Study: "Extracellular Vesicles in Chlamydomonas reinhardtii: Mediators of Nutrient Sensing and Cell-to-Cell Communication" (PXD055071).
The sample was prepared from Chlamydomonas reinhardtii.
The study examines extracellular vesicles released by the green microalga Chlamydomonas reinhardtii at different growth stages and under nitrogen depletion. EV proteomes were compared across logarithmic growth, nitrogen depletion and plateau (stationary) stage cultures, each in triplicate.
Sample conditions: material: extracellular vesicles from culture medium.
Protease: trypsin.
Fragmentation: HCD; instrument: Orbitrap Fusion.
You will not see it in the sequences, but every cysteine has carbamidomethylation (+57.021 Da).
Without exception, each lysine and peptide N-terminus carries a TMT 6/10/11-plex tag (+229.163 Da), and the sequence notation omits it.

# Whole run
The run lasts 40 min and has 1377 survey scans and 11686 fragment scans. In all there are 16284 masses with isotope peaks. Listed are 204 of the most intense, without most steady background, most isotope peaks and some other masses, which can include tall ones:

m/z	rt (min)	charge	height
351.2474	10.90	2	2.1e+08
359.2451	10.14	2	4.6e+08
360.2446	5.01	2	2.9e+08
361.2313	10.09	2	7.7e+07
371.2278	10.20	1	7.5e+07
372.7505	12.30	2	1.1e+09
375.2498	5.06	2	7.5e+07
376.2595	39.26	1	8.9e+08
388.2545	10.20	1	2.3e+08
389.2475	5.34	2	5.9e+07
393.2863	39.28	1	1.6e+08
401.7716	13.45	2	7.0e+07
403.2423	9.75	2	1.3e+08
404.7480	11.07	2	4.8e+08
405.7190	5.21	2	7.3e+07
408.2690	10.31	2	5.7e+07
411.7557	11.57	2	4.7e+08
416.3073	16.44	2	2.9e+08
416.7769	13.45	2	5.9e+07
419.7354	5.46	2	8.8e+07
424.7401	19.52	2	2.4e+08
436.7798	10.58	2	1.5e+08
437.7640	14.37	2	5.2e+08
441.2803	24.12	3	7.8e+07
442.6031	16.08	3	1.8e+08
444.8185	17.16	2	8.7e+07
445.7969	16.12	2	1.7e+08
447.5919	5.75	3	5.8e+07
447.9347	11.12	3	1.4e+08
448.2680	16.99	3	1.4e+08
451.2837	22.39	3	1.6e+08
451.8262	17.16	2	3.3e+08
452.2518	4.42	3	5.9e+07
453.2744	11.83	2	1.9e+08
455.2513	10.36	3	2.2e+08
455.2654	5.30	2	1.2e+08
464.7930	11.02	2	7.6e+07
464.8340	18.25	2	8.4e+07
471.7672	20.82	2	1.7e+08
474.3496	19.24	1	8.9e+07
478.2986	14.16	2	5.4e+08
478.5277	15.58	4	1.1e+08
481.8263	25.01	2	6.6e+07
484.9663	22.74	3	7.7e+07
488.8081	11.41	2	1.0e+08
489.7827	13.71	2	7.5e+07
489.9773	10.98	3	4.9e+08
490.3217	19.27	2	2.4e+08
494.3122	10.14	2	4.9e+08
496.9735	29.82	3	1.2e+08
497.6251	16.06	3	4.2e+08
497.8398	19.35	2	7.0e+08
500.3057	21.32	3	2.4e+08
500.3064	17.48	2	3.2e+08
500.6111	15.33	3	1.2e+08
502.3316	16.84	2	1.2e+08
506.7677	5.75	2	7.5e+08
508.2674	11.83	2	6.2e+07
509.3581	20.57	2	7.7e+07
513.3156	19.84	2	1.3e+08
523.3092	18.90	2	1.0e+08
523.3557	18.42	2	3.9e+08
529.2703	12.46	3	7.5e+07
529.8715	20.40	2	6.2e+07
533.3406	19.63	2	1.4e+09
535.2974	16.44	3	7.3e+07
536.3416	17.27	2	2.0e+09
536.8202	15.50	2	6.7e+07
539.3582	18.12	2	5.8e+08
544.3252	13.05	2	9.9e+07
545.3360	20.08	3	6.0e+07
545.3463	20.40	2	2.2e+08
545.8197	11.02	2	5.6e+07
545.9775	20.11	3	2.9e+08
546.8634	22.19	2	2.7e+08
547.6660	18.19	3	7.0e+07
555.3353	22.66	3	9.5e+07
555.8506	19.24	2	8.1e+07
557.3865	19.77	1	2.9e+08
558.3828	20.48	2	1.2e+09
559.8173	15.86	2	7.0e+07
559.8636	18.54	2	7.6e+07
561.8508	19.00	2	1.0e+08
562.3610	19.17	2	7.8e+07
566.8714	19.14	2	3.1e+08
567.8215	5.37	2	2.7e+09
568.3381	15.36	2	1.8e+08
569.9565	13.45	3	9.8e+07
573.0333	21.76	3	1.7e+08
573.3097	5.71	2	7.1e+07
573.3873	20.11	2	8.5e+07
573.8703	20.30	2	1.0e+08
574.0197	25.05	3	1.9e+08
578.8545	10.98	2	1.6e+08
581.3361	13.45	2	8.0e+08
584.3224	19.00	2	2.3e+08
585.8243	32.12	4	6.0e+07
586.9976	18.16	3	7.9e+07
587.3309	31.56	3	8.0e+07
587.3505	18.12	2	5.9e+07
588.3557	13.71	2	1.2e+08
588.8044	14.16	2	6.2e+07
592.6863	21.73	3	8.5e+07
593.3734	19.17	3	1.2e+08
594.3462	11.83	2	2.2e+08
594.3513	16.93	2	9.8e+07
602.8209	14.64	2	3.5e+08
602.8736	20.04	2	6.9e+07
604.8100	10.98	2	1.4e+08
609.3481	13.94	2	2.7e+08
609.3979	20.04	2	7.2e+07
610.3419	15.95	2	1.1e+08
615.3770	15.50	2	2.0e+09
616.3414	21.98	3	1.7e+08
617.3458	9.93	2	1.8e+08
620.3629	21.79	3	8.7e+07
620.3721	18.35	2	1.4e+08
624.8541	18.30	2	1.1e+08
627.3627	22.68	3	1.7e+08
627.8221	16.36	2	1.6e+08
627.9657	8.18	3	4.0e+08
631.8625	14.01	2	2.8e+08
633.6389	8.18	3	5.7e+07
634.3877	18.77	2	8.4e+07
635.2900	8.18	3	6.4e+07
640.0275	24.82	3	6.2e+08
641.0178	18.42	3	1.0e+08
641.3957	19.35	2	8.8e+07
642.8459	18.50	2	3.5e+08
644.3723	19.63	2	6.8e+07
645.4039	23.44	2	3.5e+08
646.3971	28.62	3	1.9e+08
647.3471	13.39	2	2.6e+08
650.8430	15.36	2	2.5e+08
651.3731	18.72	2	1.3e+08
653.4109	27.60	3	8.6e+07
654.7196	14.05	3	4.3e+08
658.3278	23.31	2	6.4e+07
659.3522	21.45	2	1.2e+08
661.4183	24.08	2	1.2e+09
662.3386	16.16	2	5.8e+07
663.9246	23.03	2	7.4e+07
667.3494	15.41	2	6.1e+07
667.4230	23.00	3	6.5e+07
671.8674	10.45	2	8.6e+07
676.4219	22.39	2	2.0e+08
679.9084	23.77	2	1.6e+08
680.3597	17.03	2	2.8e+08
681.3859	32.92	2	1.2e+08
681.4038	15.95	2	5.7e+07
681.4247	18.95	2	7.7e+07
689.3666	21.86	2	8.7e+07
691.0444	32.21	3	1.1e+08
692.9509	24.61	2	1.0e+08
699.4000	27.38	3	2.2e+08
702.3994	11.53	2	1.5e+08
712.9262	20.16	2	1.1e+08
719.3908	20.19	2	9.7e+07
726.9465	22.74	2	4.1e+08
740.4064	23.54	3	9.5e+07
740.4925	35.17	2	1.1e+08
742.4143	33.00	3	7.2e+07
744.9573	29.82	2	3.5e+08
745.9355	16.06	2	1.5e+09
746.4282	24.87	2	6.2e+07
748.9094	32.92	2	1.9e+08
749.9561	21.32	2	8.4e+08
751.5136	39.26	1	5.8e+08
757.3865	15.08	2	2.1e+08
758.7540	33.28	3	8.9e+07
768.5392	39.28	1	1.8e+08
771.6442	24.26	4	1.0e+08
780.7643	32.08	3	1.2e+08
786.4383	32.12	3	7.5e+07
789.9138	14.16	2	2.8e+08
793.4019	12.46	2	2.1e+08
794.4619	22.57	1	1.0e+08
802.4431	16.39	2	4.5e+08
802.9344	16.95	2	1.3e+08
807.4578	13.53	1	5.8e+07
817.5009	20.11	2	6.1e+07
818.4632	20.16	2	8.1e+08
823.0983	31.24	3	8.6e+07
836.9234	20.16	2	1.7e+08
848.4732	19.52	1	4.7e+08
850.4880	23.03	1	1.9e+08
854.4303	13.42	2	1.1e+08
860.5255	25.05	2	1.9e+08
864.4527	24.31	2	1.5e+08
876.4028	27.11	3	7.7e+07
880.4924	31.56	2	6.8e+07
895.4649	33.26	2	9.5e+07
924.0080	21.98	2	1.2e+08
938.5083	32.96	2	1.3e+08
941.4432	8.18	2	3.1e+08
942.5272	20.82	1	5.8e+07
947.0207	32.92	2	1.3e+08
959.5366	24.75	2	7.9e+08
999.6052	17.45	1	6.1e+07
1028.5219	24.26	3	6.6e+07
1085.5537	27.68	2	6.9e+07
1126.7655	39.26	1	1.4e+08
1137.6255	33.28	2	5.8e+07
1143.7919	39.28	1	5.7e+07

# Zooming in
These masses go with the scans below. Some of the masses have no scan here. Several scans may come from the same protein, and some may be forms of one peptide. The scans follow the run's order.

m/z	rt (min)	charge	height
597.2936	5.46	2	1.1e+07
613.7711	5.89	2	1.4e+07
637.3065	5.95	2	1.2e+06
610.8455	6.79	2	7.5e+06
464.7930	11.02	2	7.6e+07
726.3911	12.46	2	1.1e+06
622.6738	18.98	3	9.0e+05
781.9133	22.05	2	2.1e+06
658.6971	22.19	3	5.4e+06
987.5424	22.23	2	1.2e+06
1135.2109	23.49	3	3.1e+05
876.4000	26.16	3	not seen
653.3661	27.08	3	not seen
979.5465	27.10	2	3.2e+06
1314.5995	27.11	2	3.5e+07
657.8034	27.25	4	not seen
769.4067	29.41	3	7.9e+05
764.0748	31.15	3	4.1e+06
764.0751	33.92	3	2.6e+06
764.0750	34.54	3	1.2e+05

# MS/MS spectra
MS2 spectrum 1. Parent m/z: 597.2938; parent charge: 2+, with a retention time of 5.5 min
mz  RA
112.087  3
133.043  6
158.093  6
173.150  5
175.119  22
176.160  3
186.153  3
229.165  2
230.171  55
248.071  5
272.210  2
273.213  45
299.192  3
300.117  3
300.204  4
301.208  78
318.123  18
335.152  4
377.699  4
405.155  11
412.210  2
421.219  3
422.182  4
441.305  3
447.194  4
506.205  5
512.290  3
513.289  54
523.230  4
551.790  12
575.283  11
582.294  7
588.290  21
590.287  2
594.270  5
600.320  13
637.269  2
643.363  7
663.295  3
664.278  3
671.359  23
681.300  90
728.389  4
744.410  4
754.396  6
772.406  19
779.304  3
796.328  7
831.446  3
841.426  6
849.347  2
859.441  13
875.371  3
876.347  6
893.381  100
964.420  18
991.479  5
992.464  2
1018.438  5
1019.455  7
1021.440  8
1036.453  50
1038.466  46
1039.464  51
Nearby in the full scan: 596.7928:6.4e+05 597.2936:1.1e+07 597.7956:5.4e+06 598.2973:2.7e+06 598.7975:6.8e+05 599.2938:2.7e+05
Ranked matches:
1) APDSATSCR (0.99)
Protein: Tyrosine-protein kinase ephrin type A/B receptor-like domain-containing protein (CHLRE_16g650600v5, A8J9H7)
Fragment ions: imm. R-NH3 = 112.087, imm. C(cam) = 133.043, y1-NH3 = 158.093, y1 = 175.119, intact tag = 230.171, int. SC = 248.071, a1 = 273.213, b1 = 301.208, y2-NH3 = 318.123, y2 = 335.152, y3-NH3 = 405.155, y3 = 422.182, y8²⁺ = 447.194, y4-NH3 = 506.205, b3 = 513.289, y4 = 523.230, precursor-H2O²⁺ = 588.290, y5 = 594.270, b4 = 600.320, a5 = 643.363, y6-H2O = 663.295, y6-NH3 = 664.278, b5 = 671.359, y6 = 681.300, a6 = 744.410, b6-H2O = 754.396, b6 = 772.406, y7-NH3 = 779.304, y7 = 796.328, a7 = 831.446, b7-H2O = 841.426, b7 = 859.441, y8-H2O = 875.371, y8-NH3 = 876.347, y8 = 893.381

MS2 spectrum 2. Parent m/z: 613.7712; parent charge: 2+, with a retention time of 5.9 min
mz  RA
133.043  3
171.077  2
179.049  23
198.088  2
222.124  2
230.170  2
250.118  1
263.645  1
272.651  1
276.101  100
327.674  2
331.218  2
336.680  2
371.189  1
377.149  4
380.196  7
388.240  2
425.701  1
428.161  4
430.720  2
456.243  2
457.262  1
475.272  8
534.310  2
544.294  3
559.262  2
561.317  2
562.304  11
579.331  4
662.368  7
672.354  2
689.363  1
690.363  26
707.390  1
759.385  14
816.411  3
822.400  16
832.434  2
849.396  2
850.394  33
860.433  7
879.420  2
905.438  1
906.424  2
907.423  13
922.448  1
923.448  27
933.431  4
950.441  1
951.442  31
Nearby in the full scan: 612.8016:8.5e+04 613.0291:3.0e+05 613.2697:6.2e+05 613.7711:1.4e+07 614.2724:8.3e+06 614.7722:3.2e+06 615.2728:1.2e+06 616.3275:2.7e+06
Ranked matches:
1) TGSSQCTPC (0.99)
Protein: Tyrosine-protein kinase ephrin type A/B receptor-like domain-containing protein (CHLRE_16g650600v5, A8J9H7)
Fragment ions: imm. C(cam) = 133.043, y1 = 179.049, intact tag = 230.170, y2 = 276.101, b1 = 331.218, y3 = 377.149, b2 = 388.240, b3-H2O = 457.262, b3 = 475.272, a4 = 534.310, b4-H2O = 544.294, b4 = 562.304, a5 = 662.368, b5-H2O = 672.354, b5 = 690.363, a6 = 822.400, b6 = 850.394, a7 = 923.448, b7-H2O = 933.431, b7 = 951.442

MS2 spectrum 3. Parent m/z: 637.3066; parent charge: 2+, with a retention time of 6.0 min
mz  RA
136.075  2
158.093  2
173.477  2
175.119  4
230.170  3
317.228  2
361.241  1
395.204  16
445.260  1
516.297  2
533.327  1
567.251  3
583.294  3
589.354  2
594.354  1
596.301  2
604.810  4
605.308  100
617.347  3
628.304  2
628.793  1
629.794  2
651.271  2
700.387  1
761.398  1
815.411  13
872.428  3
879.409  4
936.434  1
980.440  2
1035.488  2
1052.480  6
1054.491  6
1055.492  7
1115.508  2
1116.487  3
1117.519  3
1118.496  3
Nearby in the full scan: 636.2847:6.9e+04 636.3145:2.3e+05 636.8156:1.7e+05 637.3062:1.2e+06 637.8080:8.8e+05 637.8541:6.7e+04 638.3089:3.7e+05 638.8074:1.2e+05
Ranked matches:
1) GGTATM(ox)DGYR (0.99)
Protein: Tyrosine-protein kinase ephrin type A/B receptor-like domain-containing protein (CHLRE_16g650600v5, A8J9H7)
Fragment ions: imm. Y = 136.075, y1-NH3 = 158.093, y1 = 175.119, intact tag = 230.170, y3 = 395.204, b3 = 445.260, b4 = 516.297, a5 = 589.354, precursor-CH4SO²⁺ = 605.308, b5 = 617.347, precursor-H2O²⁺ = 628.304, precursor-NH3²⁺ = 628.793, b6-CH4SO = 700.387, b7-CH4SO = 815.411, b8-CH4SO = 872.428, b7 = 879.409, b8 = 936.434

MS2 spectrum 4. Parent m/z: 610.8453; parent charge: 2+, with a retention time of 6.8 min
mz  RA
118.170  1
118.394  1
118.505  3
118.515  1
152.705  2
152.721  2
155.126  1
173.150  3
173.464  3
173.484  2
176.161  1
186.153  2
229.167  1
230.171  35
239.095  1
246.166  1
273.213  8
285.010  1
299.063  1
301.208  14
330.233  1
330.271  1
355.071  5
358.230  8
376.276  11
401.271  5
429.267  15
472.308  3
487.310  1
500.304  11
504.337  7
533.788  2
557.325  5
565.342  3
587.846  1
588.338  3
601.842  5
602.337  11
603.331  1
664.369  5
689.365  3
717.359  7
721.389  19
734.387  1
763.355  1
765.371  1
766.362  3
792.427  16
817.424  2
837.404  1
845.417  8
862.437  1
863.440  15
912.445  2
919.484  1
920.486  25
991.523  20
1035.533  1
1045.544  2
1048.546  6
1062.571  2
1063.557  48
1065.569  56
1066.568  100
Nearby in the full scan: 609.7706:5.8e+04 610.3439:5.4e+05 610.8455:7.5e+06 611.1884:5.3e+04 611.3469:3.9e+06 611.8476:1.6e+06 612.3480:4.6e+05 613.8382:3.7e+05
Ranked matches:
1) AGAAGCQK (0.99)
Protein: Tyrosine-protein kinase ephrin type A/B receptor-like domain-containing protein (CHLRE_16g650600v5, A8J9H7)
Fragment ions: intact tag = 230.171, a1 = 273.213, b1 = 301.208, a2 = 330.233, b2 = 358.230, y1 = 376.276, a3 = 401.271, b3 = 429.267, a4 = 472.308, y2-NH3 = 487.310, b4 = 500.304, y2 = 504.337, b5 = 557.325, precursor-H2O²⁺ = 601.842, precursor-NH3²⁺ = 602.337, y3 = 664.369, a6 = 689.365, b6 = 717.359, y4 = 721.389, y5 = 792.427, a7 = 817.424, b7 = 845.417, y7 = 920.486

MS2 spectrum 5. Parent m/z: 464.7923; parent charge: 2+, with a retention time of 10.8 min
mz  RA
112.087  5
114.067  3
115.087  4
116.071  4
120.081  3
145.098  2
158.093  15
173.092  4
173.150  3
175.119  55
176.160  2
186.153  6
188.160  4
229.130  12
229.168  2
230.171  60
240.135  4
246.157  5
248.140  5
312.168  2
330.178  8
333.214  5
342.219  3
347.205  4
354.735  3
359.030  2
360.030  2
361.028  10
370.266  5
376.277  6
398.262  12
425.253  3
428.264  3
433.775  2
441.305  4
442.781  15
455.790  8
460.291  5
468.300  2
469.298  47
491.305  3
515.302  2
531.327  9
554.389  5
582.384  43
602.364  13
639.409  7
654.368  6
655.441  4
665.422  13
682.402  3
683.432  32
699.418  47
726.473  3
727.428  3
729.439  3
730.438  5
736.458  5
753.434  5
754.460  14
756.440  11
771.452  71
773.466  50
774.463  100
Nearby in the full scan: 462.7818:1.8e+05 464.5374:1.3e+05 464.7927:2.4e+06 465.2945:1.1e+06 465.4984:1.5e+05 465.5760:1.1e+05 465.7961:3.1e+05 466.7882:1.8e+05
Ranked matches:
1) PAALTAR (0.99)
Protein: Tyrosine-protein kinase ephrin type A/B receptor-like domain-containing protein (CHLRE_16g650600v5, A8J9H7)
Fragment ions: imm. R-NH3 = 112.087, y1-NH3 = 158.093, y1 = 175.119, y2-NH3 = 229.130, intact tag = 230.171, y2 = 246.157, y3-NH3 = 330.178, y3 = 347.205, a2 = 370.266, b2 = 398.262, a3 = 441.305, precursor-H2O²⁺ = 455.790, y4 = 460.291, b3 = 469.298, y5 = 531.327, a4 = 554.389, b4 = 582.384, y6 = 602.364, a5 = 655.441, b5-H2O = 665.422, b5 = 683.432, b6-H2O = 736.458

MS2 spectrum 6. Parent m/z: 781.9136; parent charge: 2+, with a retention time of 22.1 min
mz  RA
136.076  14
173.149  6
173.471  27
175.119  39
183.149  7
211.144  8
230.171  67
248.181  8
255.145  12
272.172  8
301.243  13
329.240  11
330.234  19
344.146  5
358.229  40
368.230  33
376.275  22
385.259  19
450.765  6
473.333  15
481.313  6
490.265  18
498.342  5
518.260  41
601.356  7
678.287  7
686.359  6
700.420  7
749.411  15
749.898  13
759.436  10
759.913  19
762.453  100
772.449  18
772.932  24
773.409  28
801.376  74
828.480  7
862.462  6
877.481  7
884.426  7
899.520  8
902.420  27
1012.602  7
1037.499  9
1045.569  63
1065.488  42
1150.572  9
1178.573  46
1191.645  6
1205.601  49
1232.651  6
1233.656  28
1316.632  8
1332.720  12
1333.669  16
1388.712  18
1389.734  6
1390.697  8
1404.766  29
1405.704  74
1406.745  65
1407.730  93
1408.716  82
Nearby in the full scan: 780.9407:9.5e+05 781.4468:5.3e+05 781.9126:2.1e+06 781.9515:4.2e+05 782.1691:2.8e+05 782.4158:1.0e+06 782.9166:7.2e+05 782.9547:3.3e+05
Ranked matches:
1) QCPAN(deam)TYLPLR (0.99)
Protein: Tyrosine-protein kinase ephrin type A/B receptor-like domain-containing protein (CHLRE_16g650600v5, A8J9H7)
Fragment ions: imm. Y = 136.076, y1 = 175.119, int. LP-CO = 183.149, int. LP = 211.144, intact tag = 230.171, a1 = 330.234, b1 = 358.229, y3-NH3 = 368.230, y3 = 385.259, y4-NH3 = 481.313, a2 = 490.265, y4 = 498.342, b2 = 518.260, y6 = 762.453, b5 = 801.376, y7 = 877.481, b6 = 902.420, a7 = 1037.499, y9 = 1045.569, b7 = 1065.488, a8 = 1150.572, b8 = 1178.573, y10 = 1205.601, b10 = 1388.712

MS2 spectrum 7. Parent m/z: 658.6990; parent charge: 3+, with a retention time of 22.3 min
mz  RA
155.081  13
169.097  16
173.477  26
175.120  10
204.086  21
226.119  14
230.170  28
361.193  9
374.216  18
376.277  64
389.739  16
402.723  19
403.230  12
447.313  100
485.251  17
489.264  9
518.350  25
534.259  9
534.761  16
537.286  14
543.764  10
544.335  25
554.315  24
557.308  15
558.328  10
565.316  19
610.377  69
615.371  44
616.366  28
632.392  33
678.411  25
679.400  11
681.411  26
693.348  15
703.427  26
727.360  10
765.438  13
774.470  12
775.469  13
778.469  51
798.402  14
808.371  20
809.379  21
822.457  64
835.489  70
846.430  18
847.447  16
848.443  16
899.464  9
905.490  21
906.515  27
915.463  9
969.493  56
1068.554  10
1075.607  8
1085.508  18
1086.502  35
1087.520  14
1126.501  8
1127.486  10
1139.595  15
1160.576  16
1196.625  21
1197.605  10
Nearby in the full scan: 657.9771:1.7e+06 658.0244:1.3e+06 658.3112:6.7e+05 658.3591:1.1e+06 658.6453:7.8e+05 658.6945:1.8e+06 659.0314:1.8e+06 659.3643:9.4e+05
Ranked matches:
1) AYTISGM(ox)VAGPAYAK (0.99)
Protein: Tyrosine-protein kinase ephrin type A/B receptor-like domain-containing protein (CHLRE_16g650600v5, A8J9H7)
Fragment ions: int. GP = 155.081, int. PA = 169.097, int. AGP = 226.119, intact tag = 230.170, y1 = 376.277, y5²⁺ = 389.739, y2 = 447.313, b3 = 565.316, y3 = 610.377, b4 = 678.411, y4 = 681.411, b5 = 765.438, y5 = 778.469, b6 = 822.457, y6 = 835.489, b7-CH4SO = 905.490, y7 = 906.515, b7 = 969.493, b8 = 1068.554, b9-CH4SO = 1075.607, b9 = 1139.595, b10 = 1196.625

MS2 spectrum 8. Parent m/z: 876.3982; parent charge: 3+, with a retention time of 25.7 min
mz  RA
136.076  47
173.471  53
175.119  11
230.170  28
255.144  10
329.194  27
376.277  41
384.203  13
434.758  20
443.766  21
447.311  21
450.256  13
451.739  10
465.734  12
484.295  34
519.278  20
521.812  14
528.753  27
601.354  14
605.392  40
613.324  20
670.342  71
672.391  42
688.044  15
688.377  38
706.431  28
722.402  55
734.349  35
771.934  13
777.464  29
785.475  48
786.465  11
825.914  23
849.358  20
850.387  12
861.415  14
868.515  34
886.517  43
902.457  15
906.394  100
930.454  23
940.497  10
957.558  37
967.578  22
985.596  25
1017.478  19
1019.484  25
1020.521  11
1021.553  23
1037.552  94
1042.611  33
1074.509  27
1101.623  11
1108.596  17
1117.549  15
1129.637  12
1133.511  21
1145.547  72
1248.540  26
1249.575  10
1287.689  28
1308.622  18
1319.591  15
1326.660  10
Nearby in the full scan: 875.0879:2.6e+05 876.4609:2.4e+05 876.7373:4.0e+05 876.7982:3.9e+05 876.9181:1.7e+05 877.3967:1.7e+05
Ranked matches:
1) GYYGPYSGAYADNLGDEFEGPR (0.99)
Protein: Tyrosine-protein kinase ephrin type A/B receptor-like domain-containing protein (CHLRE_16g650600v5, A8J9H7)
Fragment ions: imm. Y = 136.076, y1 = 175.119, intact tag = 230.170, y2-NH3 = 255.144, y3 = 329.194, b2 = 450.256, b3 = 613.324, b4 = 670.342, y6 = 734.349, y7 = 849.358, a6 = 902.457, y8 = 906.394, b6 = 930.454, b7 = 1017.478, y9 = 1019.484, b8 = 1074.509, a9 = 1117.549, y10 = 1133.511, b9 = 1145.547, y11 = 1248.540, b10 = 1308.622, y12 = 1319.591

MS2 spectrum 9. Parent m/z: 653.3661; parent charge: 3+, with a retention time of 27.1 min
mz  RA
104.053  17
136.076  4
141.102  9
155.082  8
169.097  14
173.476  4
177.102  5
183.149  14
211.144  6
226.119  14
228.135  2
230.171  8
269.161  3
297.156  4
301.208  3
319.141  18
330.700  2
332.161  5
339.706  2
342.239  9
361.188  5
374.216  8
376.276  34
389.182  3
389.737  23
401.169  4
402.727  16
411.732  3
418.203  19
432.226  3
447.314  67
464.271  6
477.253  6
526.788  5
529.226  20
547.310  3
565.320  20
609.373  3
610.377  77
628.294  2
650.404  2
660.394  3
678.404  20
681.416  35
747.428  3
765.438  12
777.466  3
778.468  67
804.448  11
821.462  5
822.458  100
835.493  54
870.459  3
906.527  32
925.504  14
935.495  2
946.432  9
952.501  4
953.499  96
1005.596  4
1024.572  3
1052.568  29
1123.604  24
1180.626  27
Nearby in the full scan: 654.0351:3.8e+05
Relative to scan 7, the neutral mass is about 16.00 Da lighter. Shared peaks include scan 7's y1, y2, y3, y4, y5, y5²⁺, y6 and y7. Moved by the same mass: that scan's b7 to 953.499, b8 to 1052.568, b9 to 1123.604, b10 to 1180.626.
Ranked matches:
1) AYTISGMVAGPAYAK (0.99)
Protein: Tyrosine-protein kinase ephrin type A/B receptor-like domain-containing protein (CHLRE_16g650600v5, A8J9H7)
Fragment ions: imm. M = 104.053, imm. Y = 136.076, int. PA-CO = 141.102, int. GP = 155.082, int. PA = 169.097, int. AGP = 226.119, int. VAG = 228.135, intact tag = 230.171, int. AGPA = 297.156, b1 = 301.208, int. PAY = 332.161, y1 = 376.276, int. GPAY = 389.182, y5²⁺ = 389.737, y2 = 447.314, b2 = 464.271, b3-H2O = 547.310, b3 = 565.320, y3 = 610.377, b4-H2O = 660.394, b4 = 678.404, y4 = 681.416, b5-H2O = 747.428, b5 = 765.438, y5 = 778.468, b6-H2O = 804.448, b6 = 822.458, y6 = 835.493, y7 = 906.527, a7 = 925.504, b7-H2O = 935.495, b7 = 953.499, y8 = 1005.596, a8 = 1024.572, b8 = 1052.568, b9 = 1123.604, b10 = 1180.626

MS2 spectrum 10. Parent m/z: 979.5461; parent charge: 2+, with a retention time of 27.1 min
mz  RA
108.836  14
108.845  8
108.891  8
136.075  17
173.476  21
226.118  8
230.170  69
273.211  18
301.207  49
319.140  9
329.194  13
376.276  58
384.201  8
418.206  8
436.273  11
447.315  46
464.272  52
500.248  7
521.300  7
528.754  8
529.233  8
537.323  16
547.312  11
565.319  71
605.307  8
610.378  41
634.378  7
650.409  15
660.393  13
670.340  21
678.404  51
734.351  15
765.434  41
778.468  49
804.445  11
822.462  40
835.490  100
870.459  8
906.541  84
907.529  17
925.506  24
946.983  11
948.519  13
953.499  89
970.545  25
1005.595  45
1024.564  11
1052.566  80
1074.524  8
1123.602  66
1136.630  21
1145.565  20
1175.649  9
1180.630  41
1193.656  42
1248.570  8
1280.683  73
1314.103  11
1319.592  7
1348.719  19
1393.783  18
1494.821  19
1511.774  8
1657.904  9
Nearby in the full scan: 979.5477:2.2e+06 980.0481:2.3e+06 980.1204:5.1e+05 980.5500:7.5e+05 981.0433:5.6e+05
Same neutral mass as scan 9, in a different charge state and at about the same time. The peaks in common include that scan's b9, b10, y1, y2, y3, y5, y6 and y8.
Ranked matches:
1) AYTISGMVAGPAYAK (0.99)
Protein: Tyrosine-protein kinase ephrin type A/B receptor-like domain-containing protein (CHLRE_16g650600v5, A8J9H7)
Fragment ions: imm. Y = 136.075, int. AGP = 226.118, intact tag = 230.170, a1 = 273.211, b1 = 301.207, y1 = 376.276, a2 = 436.273, y2 = 447.315, b2 = 464.272, a3 = 537.323, b3-H2O = 547.312, b3 = 565.319, y3 = 610.378, a4 = 650.409, b4-H2O = 660.393, b4 = 678.404, b5 = 765.434, y5 = 778.468, b6-H2O = 804.445, b6 = 822.462, y6 = 835.490, a7 = 925.506, b7 = 953.499, precursor-H2O²⁺ = 970.545, y8 = 1005.595, b8 = 1052.566, b9 = 1123.602, y9 = 1136.630, b10 = 1180.630, y10 = 1193.656, y11 = 1280.683, b12 = 1348.719, y12 = 1393.783, y13 = 1494.821, b13 = 1511.774, y14 = 1657.904

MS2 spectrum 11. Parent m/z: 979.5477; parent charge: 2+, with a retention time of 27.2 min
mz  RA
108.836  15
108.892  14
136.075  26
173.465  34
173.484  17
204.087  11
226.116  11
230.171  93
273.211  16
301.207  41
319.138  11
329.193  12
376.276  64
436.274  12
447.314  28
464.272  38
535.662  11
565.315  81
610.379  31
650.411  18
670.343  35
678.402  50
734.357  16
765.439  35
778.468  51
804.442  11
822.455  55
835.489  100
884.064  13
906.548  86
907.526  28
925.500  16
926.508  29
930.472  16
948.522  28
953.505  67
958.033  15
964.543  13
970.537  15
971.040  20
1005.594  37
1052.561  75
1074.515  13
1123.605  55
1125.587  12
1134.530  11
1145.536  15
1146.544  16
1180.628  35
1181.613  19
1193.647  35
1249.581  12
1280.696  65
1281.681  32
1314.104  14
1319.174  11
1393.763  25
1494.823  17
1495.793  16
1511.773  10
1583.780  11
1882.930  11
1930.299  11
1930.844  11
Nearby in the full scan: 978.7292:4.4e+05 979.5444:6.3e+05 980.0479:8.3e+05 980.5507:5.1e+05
The same precursor as scan 10 and at about the same time. Recurring here: that scan's y3, y5, y6, y8, y10, y11, y12 and y13.
Ranked matches:
1) AYTISGMVAGPAYAK (0.99)
Protein: Tyrosine-protein kinase ephrin type A/B receptor-like domain-containing protein (CHLRE_16g650600v5, A8J9H7)
Fragment ions: imm. Y = 136.075, intact tag = 230.171, a1 = 273.211, b1 = 301.207, y1 = 376.276, a2 = 436.274, y2 = 447.314, b2 = 464.272, b3 = 565.315, y3 = 610.379, a4 = 650.411, b4 = 678.402, b5 = 765.439, y5 = 778.468, b6-H2O = 804.442, b6 = 822.455, y6 = 835.489, a7 = 925.500, b7 = 953.505, precursor-H2O²⁺ = 970.537, precursor-NH3²⁺ = 971.040, y8 = 1005.594, b8 = 1052.561, b9 = 1123.605, b10 = 1180.628, y10 = 1193.647, y11 = 1280.696, y12 = 1393.763, y13 = 1494.823, b13 = 1511.773

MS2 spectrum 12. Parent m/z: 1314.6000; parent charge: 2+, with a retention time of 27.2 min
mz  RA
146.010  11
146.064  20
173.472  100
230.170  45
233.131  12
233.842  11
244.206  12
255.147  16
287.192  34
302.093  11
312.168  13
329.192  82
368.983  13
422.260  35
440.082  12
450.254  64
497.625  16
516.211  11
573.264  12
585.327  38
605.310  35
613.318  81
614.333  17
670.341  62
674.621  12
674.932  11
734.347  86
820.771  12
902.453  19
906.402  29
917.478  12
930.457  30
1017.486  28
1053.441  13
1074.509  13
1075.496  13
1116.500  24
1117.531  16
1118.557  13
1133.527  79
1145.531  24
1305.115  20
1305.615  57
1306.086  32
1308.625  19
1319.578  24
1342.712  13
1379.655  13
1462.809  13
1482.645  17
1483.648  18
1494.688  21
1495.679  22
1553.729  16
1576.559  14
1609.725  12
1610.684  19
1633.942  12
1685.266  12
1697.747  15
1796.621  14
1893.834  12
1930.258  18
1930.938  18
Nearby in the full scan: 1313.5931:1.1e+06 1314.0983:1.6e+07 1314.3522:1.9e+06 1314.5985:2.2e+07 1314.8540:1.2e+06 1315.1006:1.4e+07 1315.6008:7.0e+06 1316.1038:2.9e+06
Ranked matches:
1) GYYGPYSGAYADNLGDEFEGPR isolated at M+1 (0.99)
Protein: Tyrosine-protein kinase ephrin type A/B receptor-like domain-containing protein (CHLRE_16g650600v5, A8J9H7)
Fragment ions: intact tag = 230.170, y2-NH3 = 255.147, b1 = 287.192, y3-NH3 = 312.168, y3 = 329.192, a2 = 422.260, b2 = 450.254, a3 = 585.327, y5 = 605.310, b3 = 613.318, b4 = 670.341, y6 = 734.347, y8 = 906.402, b6 = 930.457, b7 = 1017.486, b8 = 1074.509, y10-NH3 = 1116.500, y10 = 1133.527, b9 = 1145.531, precursor-H2O²⁺ = 1305.115, precursor-H2O²⁺ M+1 = 1305.615, b10 = 1308.625, y12 = 1319.578, b11 = 1379.655, y13 = 1482.645, y13 M+1 = 1483.648, b12 = 1494.688, b12 M+1 = 1495.679, y15 = 1610.684, y16 = 1697.747, b16 = 1893.834

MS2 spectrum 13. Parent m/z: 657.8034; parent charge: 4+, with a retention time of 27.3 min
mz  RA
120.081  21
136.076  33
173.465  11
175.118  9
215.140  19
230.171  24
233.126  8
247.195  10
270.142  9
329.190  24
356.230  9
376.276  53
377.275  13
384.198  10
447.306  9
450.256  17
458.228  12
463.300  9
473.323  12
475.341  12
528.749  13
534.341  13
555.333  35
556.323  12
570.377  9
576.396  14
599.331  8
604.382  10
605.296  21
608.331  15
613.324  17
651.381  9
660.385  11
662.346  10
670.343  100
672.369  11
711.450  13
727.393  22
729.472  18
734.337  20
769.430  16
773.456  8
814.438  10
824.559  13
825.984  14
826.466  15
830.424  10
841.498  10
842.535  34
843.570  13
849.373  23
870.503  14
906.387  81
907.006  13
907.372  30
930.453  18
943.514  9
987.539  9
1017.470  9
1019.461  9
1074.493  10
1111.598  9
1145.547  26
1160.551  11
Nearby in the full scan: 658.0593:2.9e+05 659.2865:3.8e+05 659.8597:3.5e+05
Ranked matches:
1) GYYGPYSGAYADNLGDEFEGPR isolated at M+1 (0.98)
Protein: Tyrosine-protein kinase ephrin type A/B receptor-like domain-containing protein (CHLRE_16g650600v5, A8J9H7)
Fragment ions: imm. F = 120.081, imm. Y = 136.076, y1 = 175.118, y3 = 329.190, b2 = 450.256, y4 = 458.228, y5 = 605.296, b3 = 613.324, b4 = 670.343, y6 = 734.337, y7 = 849.373, y8 = 906.387, b6 = 930.453, b7 = 1017.470, y9 = 1019.461, b8 = 1074.493, b9 = 1145.547

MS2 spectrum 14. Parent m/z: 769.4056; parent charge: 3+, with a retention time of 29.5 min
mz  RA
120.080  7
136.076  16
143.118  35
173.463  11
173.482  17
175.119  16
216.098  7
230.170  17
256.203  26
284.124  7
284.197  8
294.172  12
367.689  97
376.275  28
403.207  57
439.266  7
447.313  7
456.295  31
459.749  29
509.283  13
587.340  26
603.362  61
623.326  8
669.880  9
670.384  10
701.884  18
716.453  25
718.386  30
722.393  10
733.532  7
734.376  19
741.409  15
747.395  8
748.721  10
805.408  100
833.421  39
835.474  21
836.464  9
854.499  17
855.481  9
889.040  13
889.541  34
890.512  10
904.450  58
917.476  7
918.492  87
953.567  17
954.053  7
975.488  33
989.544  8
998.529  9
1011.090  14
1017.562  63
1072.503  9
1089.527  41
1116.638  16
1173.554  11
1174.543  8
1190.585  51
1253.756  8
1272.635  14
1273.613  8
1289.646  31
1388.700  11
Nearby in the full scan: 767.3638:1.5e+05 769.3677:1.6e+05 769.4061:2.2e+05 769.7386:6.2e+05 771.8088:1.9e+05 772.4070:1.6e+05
Ranked matches:
1) TQQM(ox)ALVVTNAAN(deam)DFPALR (0.99)
Protein: Tyrosine-protein kinase ephrin type A/B receptor-like domain-containing protein (CHLRE_16g650600v5, A8J9H7)
Fragment ions: imm. F = 120.080, y1 = 175.119, int. TN = 216.098, intact tag = 230.170, int. ALV = 284.197, y4-NH3 = 439.266, y4 = 456.295, b3 = 587.340, y5 = 603.362, y6 = 718.386, b4 = 734.376, b5-CH4SO = 741.409, b5 = 805.408, y7 = 833.421, b6-CH4SO = 854.499, y8 = 904.450, b6 = 918.492, b7-CH4SO = 953.567, y9 = 975.488, b7 = 1017.562, y10-NH3 = 1072.503, y10 = 1089.527, b8 = 1116.638, y11-NH3 = 1173.554, y11 = 1190.585, y12-NH3 = 1272.635, y12 = 1289.646, y13 = 1388.700

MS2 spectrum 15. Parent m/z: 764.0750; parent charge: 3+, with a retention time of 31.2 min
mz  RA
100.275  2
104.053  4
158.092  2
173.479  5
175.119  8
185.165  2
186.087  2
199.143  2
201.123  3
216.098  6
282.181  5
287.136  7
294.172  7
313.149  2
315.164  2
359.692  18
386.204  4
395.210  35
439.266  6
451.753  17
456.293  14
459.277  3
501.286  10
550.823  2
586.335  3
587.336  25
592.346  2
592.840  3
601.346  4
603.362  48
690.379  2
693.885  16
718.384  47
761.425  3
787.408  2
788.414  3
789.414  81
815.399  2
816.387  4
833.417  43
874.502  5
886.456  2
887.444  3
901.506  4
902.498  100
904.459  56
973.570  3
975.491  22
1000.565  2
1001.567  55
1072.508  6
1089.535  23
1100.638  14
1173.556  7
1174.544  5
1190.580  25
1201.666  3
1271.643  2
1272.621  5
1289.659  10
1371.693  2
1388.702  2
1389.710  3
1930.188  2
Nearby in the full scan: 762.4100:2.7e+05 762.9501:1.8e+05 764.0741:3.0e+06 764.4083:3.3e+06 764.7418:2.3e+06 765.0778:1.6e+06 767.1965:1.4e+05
Ranked matches:
1) TQQMALVVTNAAN(deam)DFPALR (0.35)
2) anything else (0.65)
Protein: Tyrosine-protein kinase ephrin type A/B receptor-like domain-containing protein (CHLRE_16g650600v5, A8J9H7), if the peptide is right
Fragment ions: imm. M = 104.053, y1-NH3 = 158.092, y1 = 175.119, int. NA = 186.087, int. VV = 199.143, int. VT = 201.123, int. TN = 216.098, int. PAL = 282.181, int. TNA = 287.136, int. VTNA = 386.204, y4-NH3 = 439.266, y4 = 456.293, b2 = 459.277, y5-NH3 = 586.335, b3 = 587.336, y5 = 603.362, a4 = 690.379, b4 = 718.384, b5 = 789.414, y7-H2O = 815.399, y7-NH3 = 816.387, y7 = 833.417, a6 = 874.502, b6 = 902.498, y8 = 904.459, a7 = 973.570, y9 = 975.491, b7 = 1001.567, y10-NH3 = 1072.508, y10 = 1089.535, b8 = 1100.638, y11-NH3 = 1173.556, y11 = 1190.580, y12-H2O = 1271.643, y12-NH3 = 1272.621, y12 = 1289.659, y13-NH3 = 1371.693

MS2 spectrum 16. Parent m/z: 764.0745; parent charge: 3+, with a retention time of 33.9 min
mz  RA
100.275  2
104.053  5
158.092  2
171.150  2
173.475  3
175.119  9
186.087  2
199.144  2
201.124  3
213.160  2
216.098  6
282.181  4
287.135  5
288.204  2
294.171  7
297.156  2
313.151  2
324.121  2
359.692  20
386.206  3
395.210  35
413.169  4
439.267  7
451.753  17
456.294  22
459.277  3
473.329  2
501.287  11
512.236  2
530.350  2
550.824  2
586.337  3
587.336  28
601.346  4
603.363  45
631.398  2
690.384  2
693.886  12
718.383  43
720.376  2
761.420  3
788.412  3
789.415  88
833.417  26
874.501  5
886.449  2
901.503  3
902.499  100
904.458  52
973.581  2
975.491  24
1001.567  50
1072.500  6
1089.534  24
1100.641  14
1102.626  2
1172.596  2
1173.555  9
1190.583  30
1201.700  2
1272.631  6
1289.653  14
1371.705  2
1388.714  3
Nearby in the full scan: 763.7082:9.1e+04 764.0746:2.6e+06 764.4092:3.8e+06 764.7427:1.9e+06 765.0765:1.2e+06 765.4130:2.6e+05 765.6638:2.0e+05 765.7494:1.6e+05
Against scan 14, the neutral mass is about 15.99 Da lighter. Shared peaks include that scan's y5, y7, y8, y9, y10, y11, y12 and y13. Shifted by that mass: scan 14's b4 to 718.383, b5 to 789.415, b6 to 902.499, b7 to 1001.567, b8 to 1100.641.
Ranked matches:
1) TQQMALVVTNAAN(deam)DFPALR (0.60)
2) anything else (0.40)
Protein: Tyrosine-protein kinase ephrin type A/B receptor-like domain-containing protein (CHLRE_16g650600v5, A8J9H7), if the peptide is right
Fragment ions: imm. M = 104.053, y1-NH3 = 158.092, int. VV-CO = 171.150, y1 = 175.119, int. NA = 186.087, int. VV = 199.144, int. VT = 201.124, int. LV = 213.160, int. TN = 216.098, int. PAL = 282.181, int. TNA = 287.135, y2 = 288.204, int. VTNA = 386.206, y4-NH3 = 439.267, y4 = 456.294, b2 = 459.277, y5-NH3 = 586.337, b3 = 587.336, y5 = 603.363, a4 = 690.384, b4 = 718.383, a5 = 761.420, b5 = 789.415, y7 = 833.417, a6 = 874.501, y8-H2O = 886.449, b6 = 902.499, y8 = 904.458, y9 = 975.491, b7 = 1001.567, y10-NH3 = 1072.500, y10 = 1089.534, b8 = 1100.641, y11-NH3 = 1173.555, y11 = 1190.583, y12-NH3 = 1272.631, y12 = 1289.653, y13-NH3 = 1371.705, y13 = 1388.714

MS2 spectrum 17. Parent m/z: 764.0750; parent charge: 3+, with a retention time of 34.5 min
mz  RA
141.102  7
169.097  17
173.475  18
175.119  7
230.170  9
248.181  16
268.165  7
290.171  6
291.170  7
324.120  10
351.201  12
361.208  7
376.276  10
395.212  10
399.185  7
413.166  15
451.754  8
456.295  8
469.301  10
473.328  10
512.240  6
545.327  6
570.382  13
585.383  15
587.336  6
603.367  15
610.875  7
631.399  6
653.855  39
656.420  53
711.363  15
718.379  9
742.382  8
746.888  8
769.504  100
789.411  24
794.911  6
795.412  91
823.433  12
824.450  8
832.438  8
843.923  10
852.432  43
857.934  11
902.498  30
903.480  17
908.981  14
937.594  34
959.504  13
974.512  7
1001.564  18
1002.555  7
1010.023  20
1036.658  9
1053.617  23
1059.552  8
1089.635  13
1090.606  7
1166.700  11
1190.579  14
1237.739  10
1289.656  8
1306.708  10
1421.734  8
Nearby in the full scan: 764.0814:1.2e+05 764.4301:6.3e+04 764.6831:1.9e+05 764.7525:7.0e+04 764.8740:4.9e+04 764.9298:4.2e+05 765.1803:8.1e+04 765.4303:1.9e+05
Compared with scan 14, this peptide measures about 15.99 Da lighter. The peaks in common include scan 14's b3, y1, y4, y5, y11 and y12. Moved by the same mass: scan 14's b4 to 718.379, b5 to 789.411, b6 to 902.498, b7 to 1001.564.
Ranked matches:
1) TQQMALVVTN(deam)AANDFPALR (0.95)
Protein: Tyrosine-protein kinase ephrin type A/B receptor-like domain-containing protein (CHLRE_16g650600v5, A8J9H7)
Fragment ions: y1 = 175.119, intact tag = 230.170, y4 = 456.295, b3 = 587.336, y5 = 603.367, b4 = 718.379, b5 = 789.411, y7 = 832.438, y16-NH3²⁺ = 843.923, y16²⁺ = 852.432, b6 = 902.498, y8 = 903.480, y9 = 974.512, b7 = 1001.564, y11 = 1190.579, y12 = 1289.656

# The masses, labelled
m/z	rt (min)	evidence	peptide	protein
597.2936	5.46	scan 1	APDSATSCR	Tyrosine-protein kinase ephrin type A/B receptor-like domain-containing protein (A8J9H7)
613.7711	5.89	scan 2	TGSSQCTPC	Tyrosine-protein kinase ephrin type A/B receptor-like domain-containing protein (A8J9H7)
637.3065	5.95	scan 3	GGTATM(ox)DGYR	Tyrosine-protein kinase ephrin type A/B receptor-like domain-containing protein (A8J9H7)
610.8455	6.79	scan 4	AGAAGCQK	Tyrosine-protein kinase ephrin type A/B receptor-like domain-containing protein (A8J9H7)
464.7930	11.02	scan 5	PAALTAR	Tyrosine-protein kinase ephrin type A/B receptor-like domain-containing protein (A8J9H7)
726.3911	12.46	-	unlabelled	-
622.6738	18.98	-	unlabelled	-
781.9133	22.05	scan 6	QCPAN(deam)TYLPLR	Tyrosine-protein kinase ephrin type A/B receptor-like domain-containing protein (A8J9H7)
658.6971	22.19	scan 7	AYTISGM(ox)VAGPAYAK	Tyrosine-protein kinase ephrin type A/B receptor-like domain-containing protein (A8J9H7)
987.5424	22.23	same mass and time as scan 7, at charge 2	AYTISGM(ox)VAGPAYAK	Tyrosine-protein kinase ephrin type A/B receptor-like domain-containing protein (A8J9H7)
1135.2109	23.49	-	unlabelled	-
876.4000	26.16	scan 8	GYYGPYSGAYADNLGDEFEGPR	Tyrosine-protein kinase ephrin type A/B receptor-like domain-containing protein (A8J9H7)
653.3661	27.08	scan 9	AYTISGMVAGPAYAK	Tyrosine-protein kinase ephrin type A/B receptor-like domain-containing protein (A8J9H7)
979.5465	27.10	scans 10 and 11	AYTISGMVAGPAYAK	Tyrosine-protein kinase ephrin type A/B receptor-like domain-containing protein (A8J9H7)
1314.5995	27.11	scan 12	GYYGPYSGAYADNLGDEFEGPR isolated at M+1	Tyrosine-protein kinase ephrin type A/B receptor-like domain-containing protein (A8J9H7)
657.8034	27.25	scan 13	GYYGPYSGAYADNLGDEFEGPR isolated at M+1	Tyrosine-protein kinase ephrin type A/B receptor-like domain-containing protein (A8J9H7)
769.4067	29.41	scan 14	TQQM(ox)ALVVTNAAN(deam)DFPALR	Tyrosine-protein kinase ephrin type A/B receptor-like domain-containing protein (A8J9H7)
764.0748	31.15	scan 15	TQQMALVVTNAAN(deam)DFPALR (only a guess)	Tyrosine-protein kinase ephrin type A/B receptor-like domain-containing protein (A8J9H7), if the peptide is right
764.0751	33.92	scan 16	TQQMALVVTNAAN(deam)DFPALR (uncertain)	Tyrosine-protein kinase ephrin type A/B receptor-like domain-containing protein (A8J9H7), if the peptide is right
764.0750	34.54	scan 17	TQQMALVVTN(deam)AANDFPALR	Tyrosine-protein kinase ephrin type A/B receptor-like domain-containing protein (A8J9H7)

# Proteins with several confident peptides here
- Scans 1, 2, 3, 4, 5, 6, 7, 8, 9, 10, 11, 12, 13, 14 and 17: 9 peptides of Tyrosine-protein kinase ephrin type A/B receptor-like domain-containing protein (CHLRE_16g650600v5, A8J9H7). These scans cover residues 1218-1227, 1255-1261, 1360-1370, 1400-1407, 1494-1527, 1742-1750, 1758-1766 and 1771-1792 of its 1987 residues. Scans 15 and 16 may belong here too.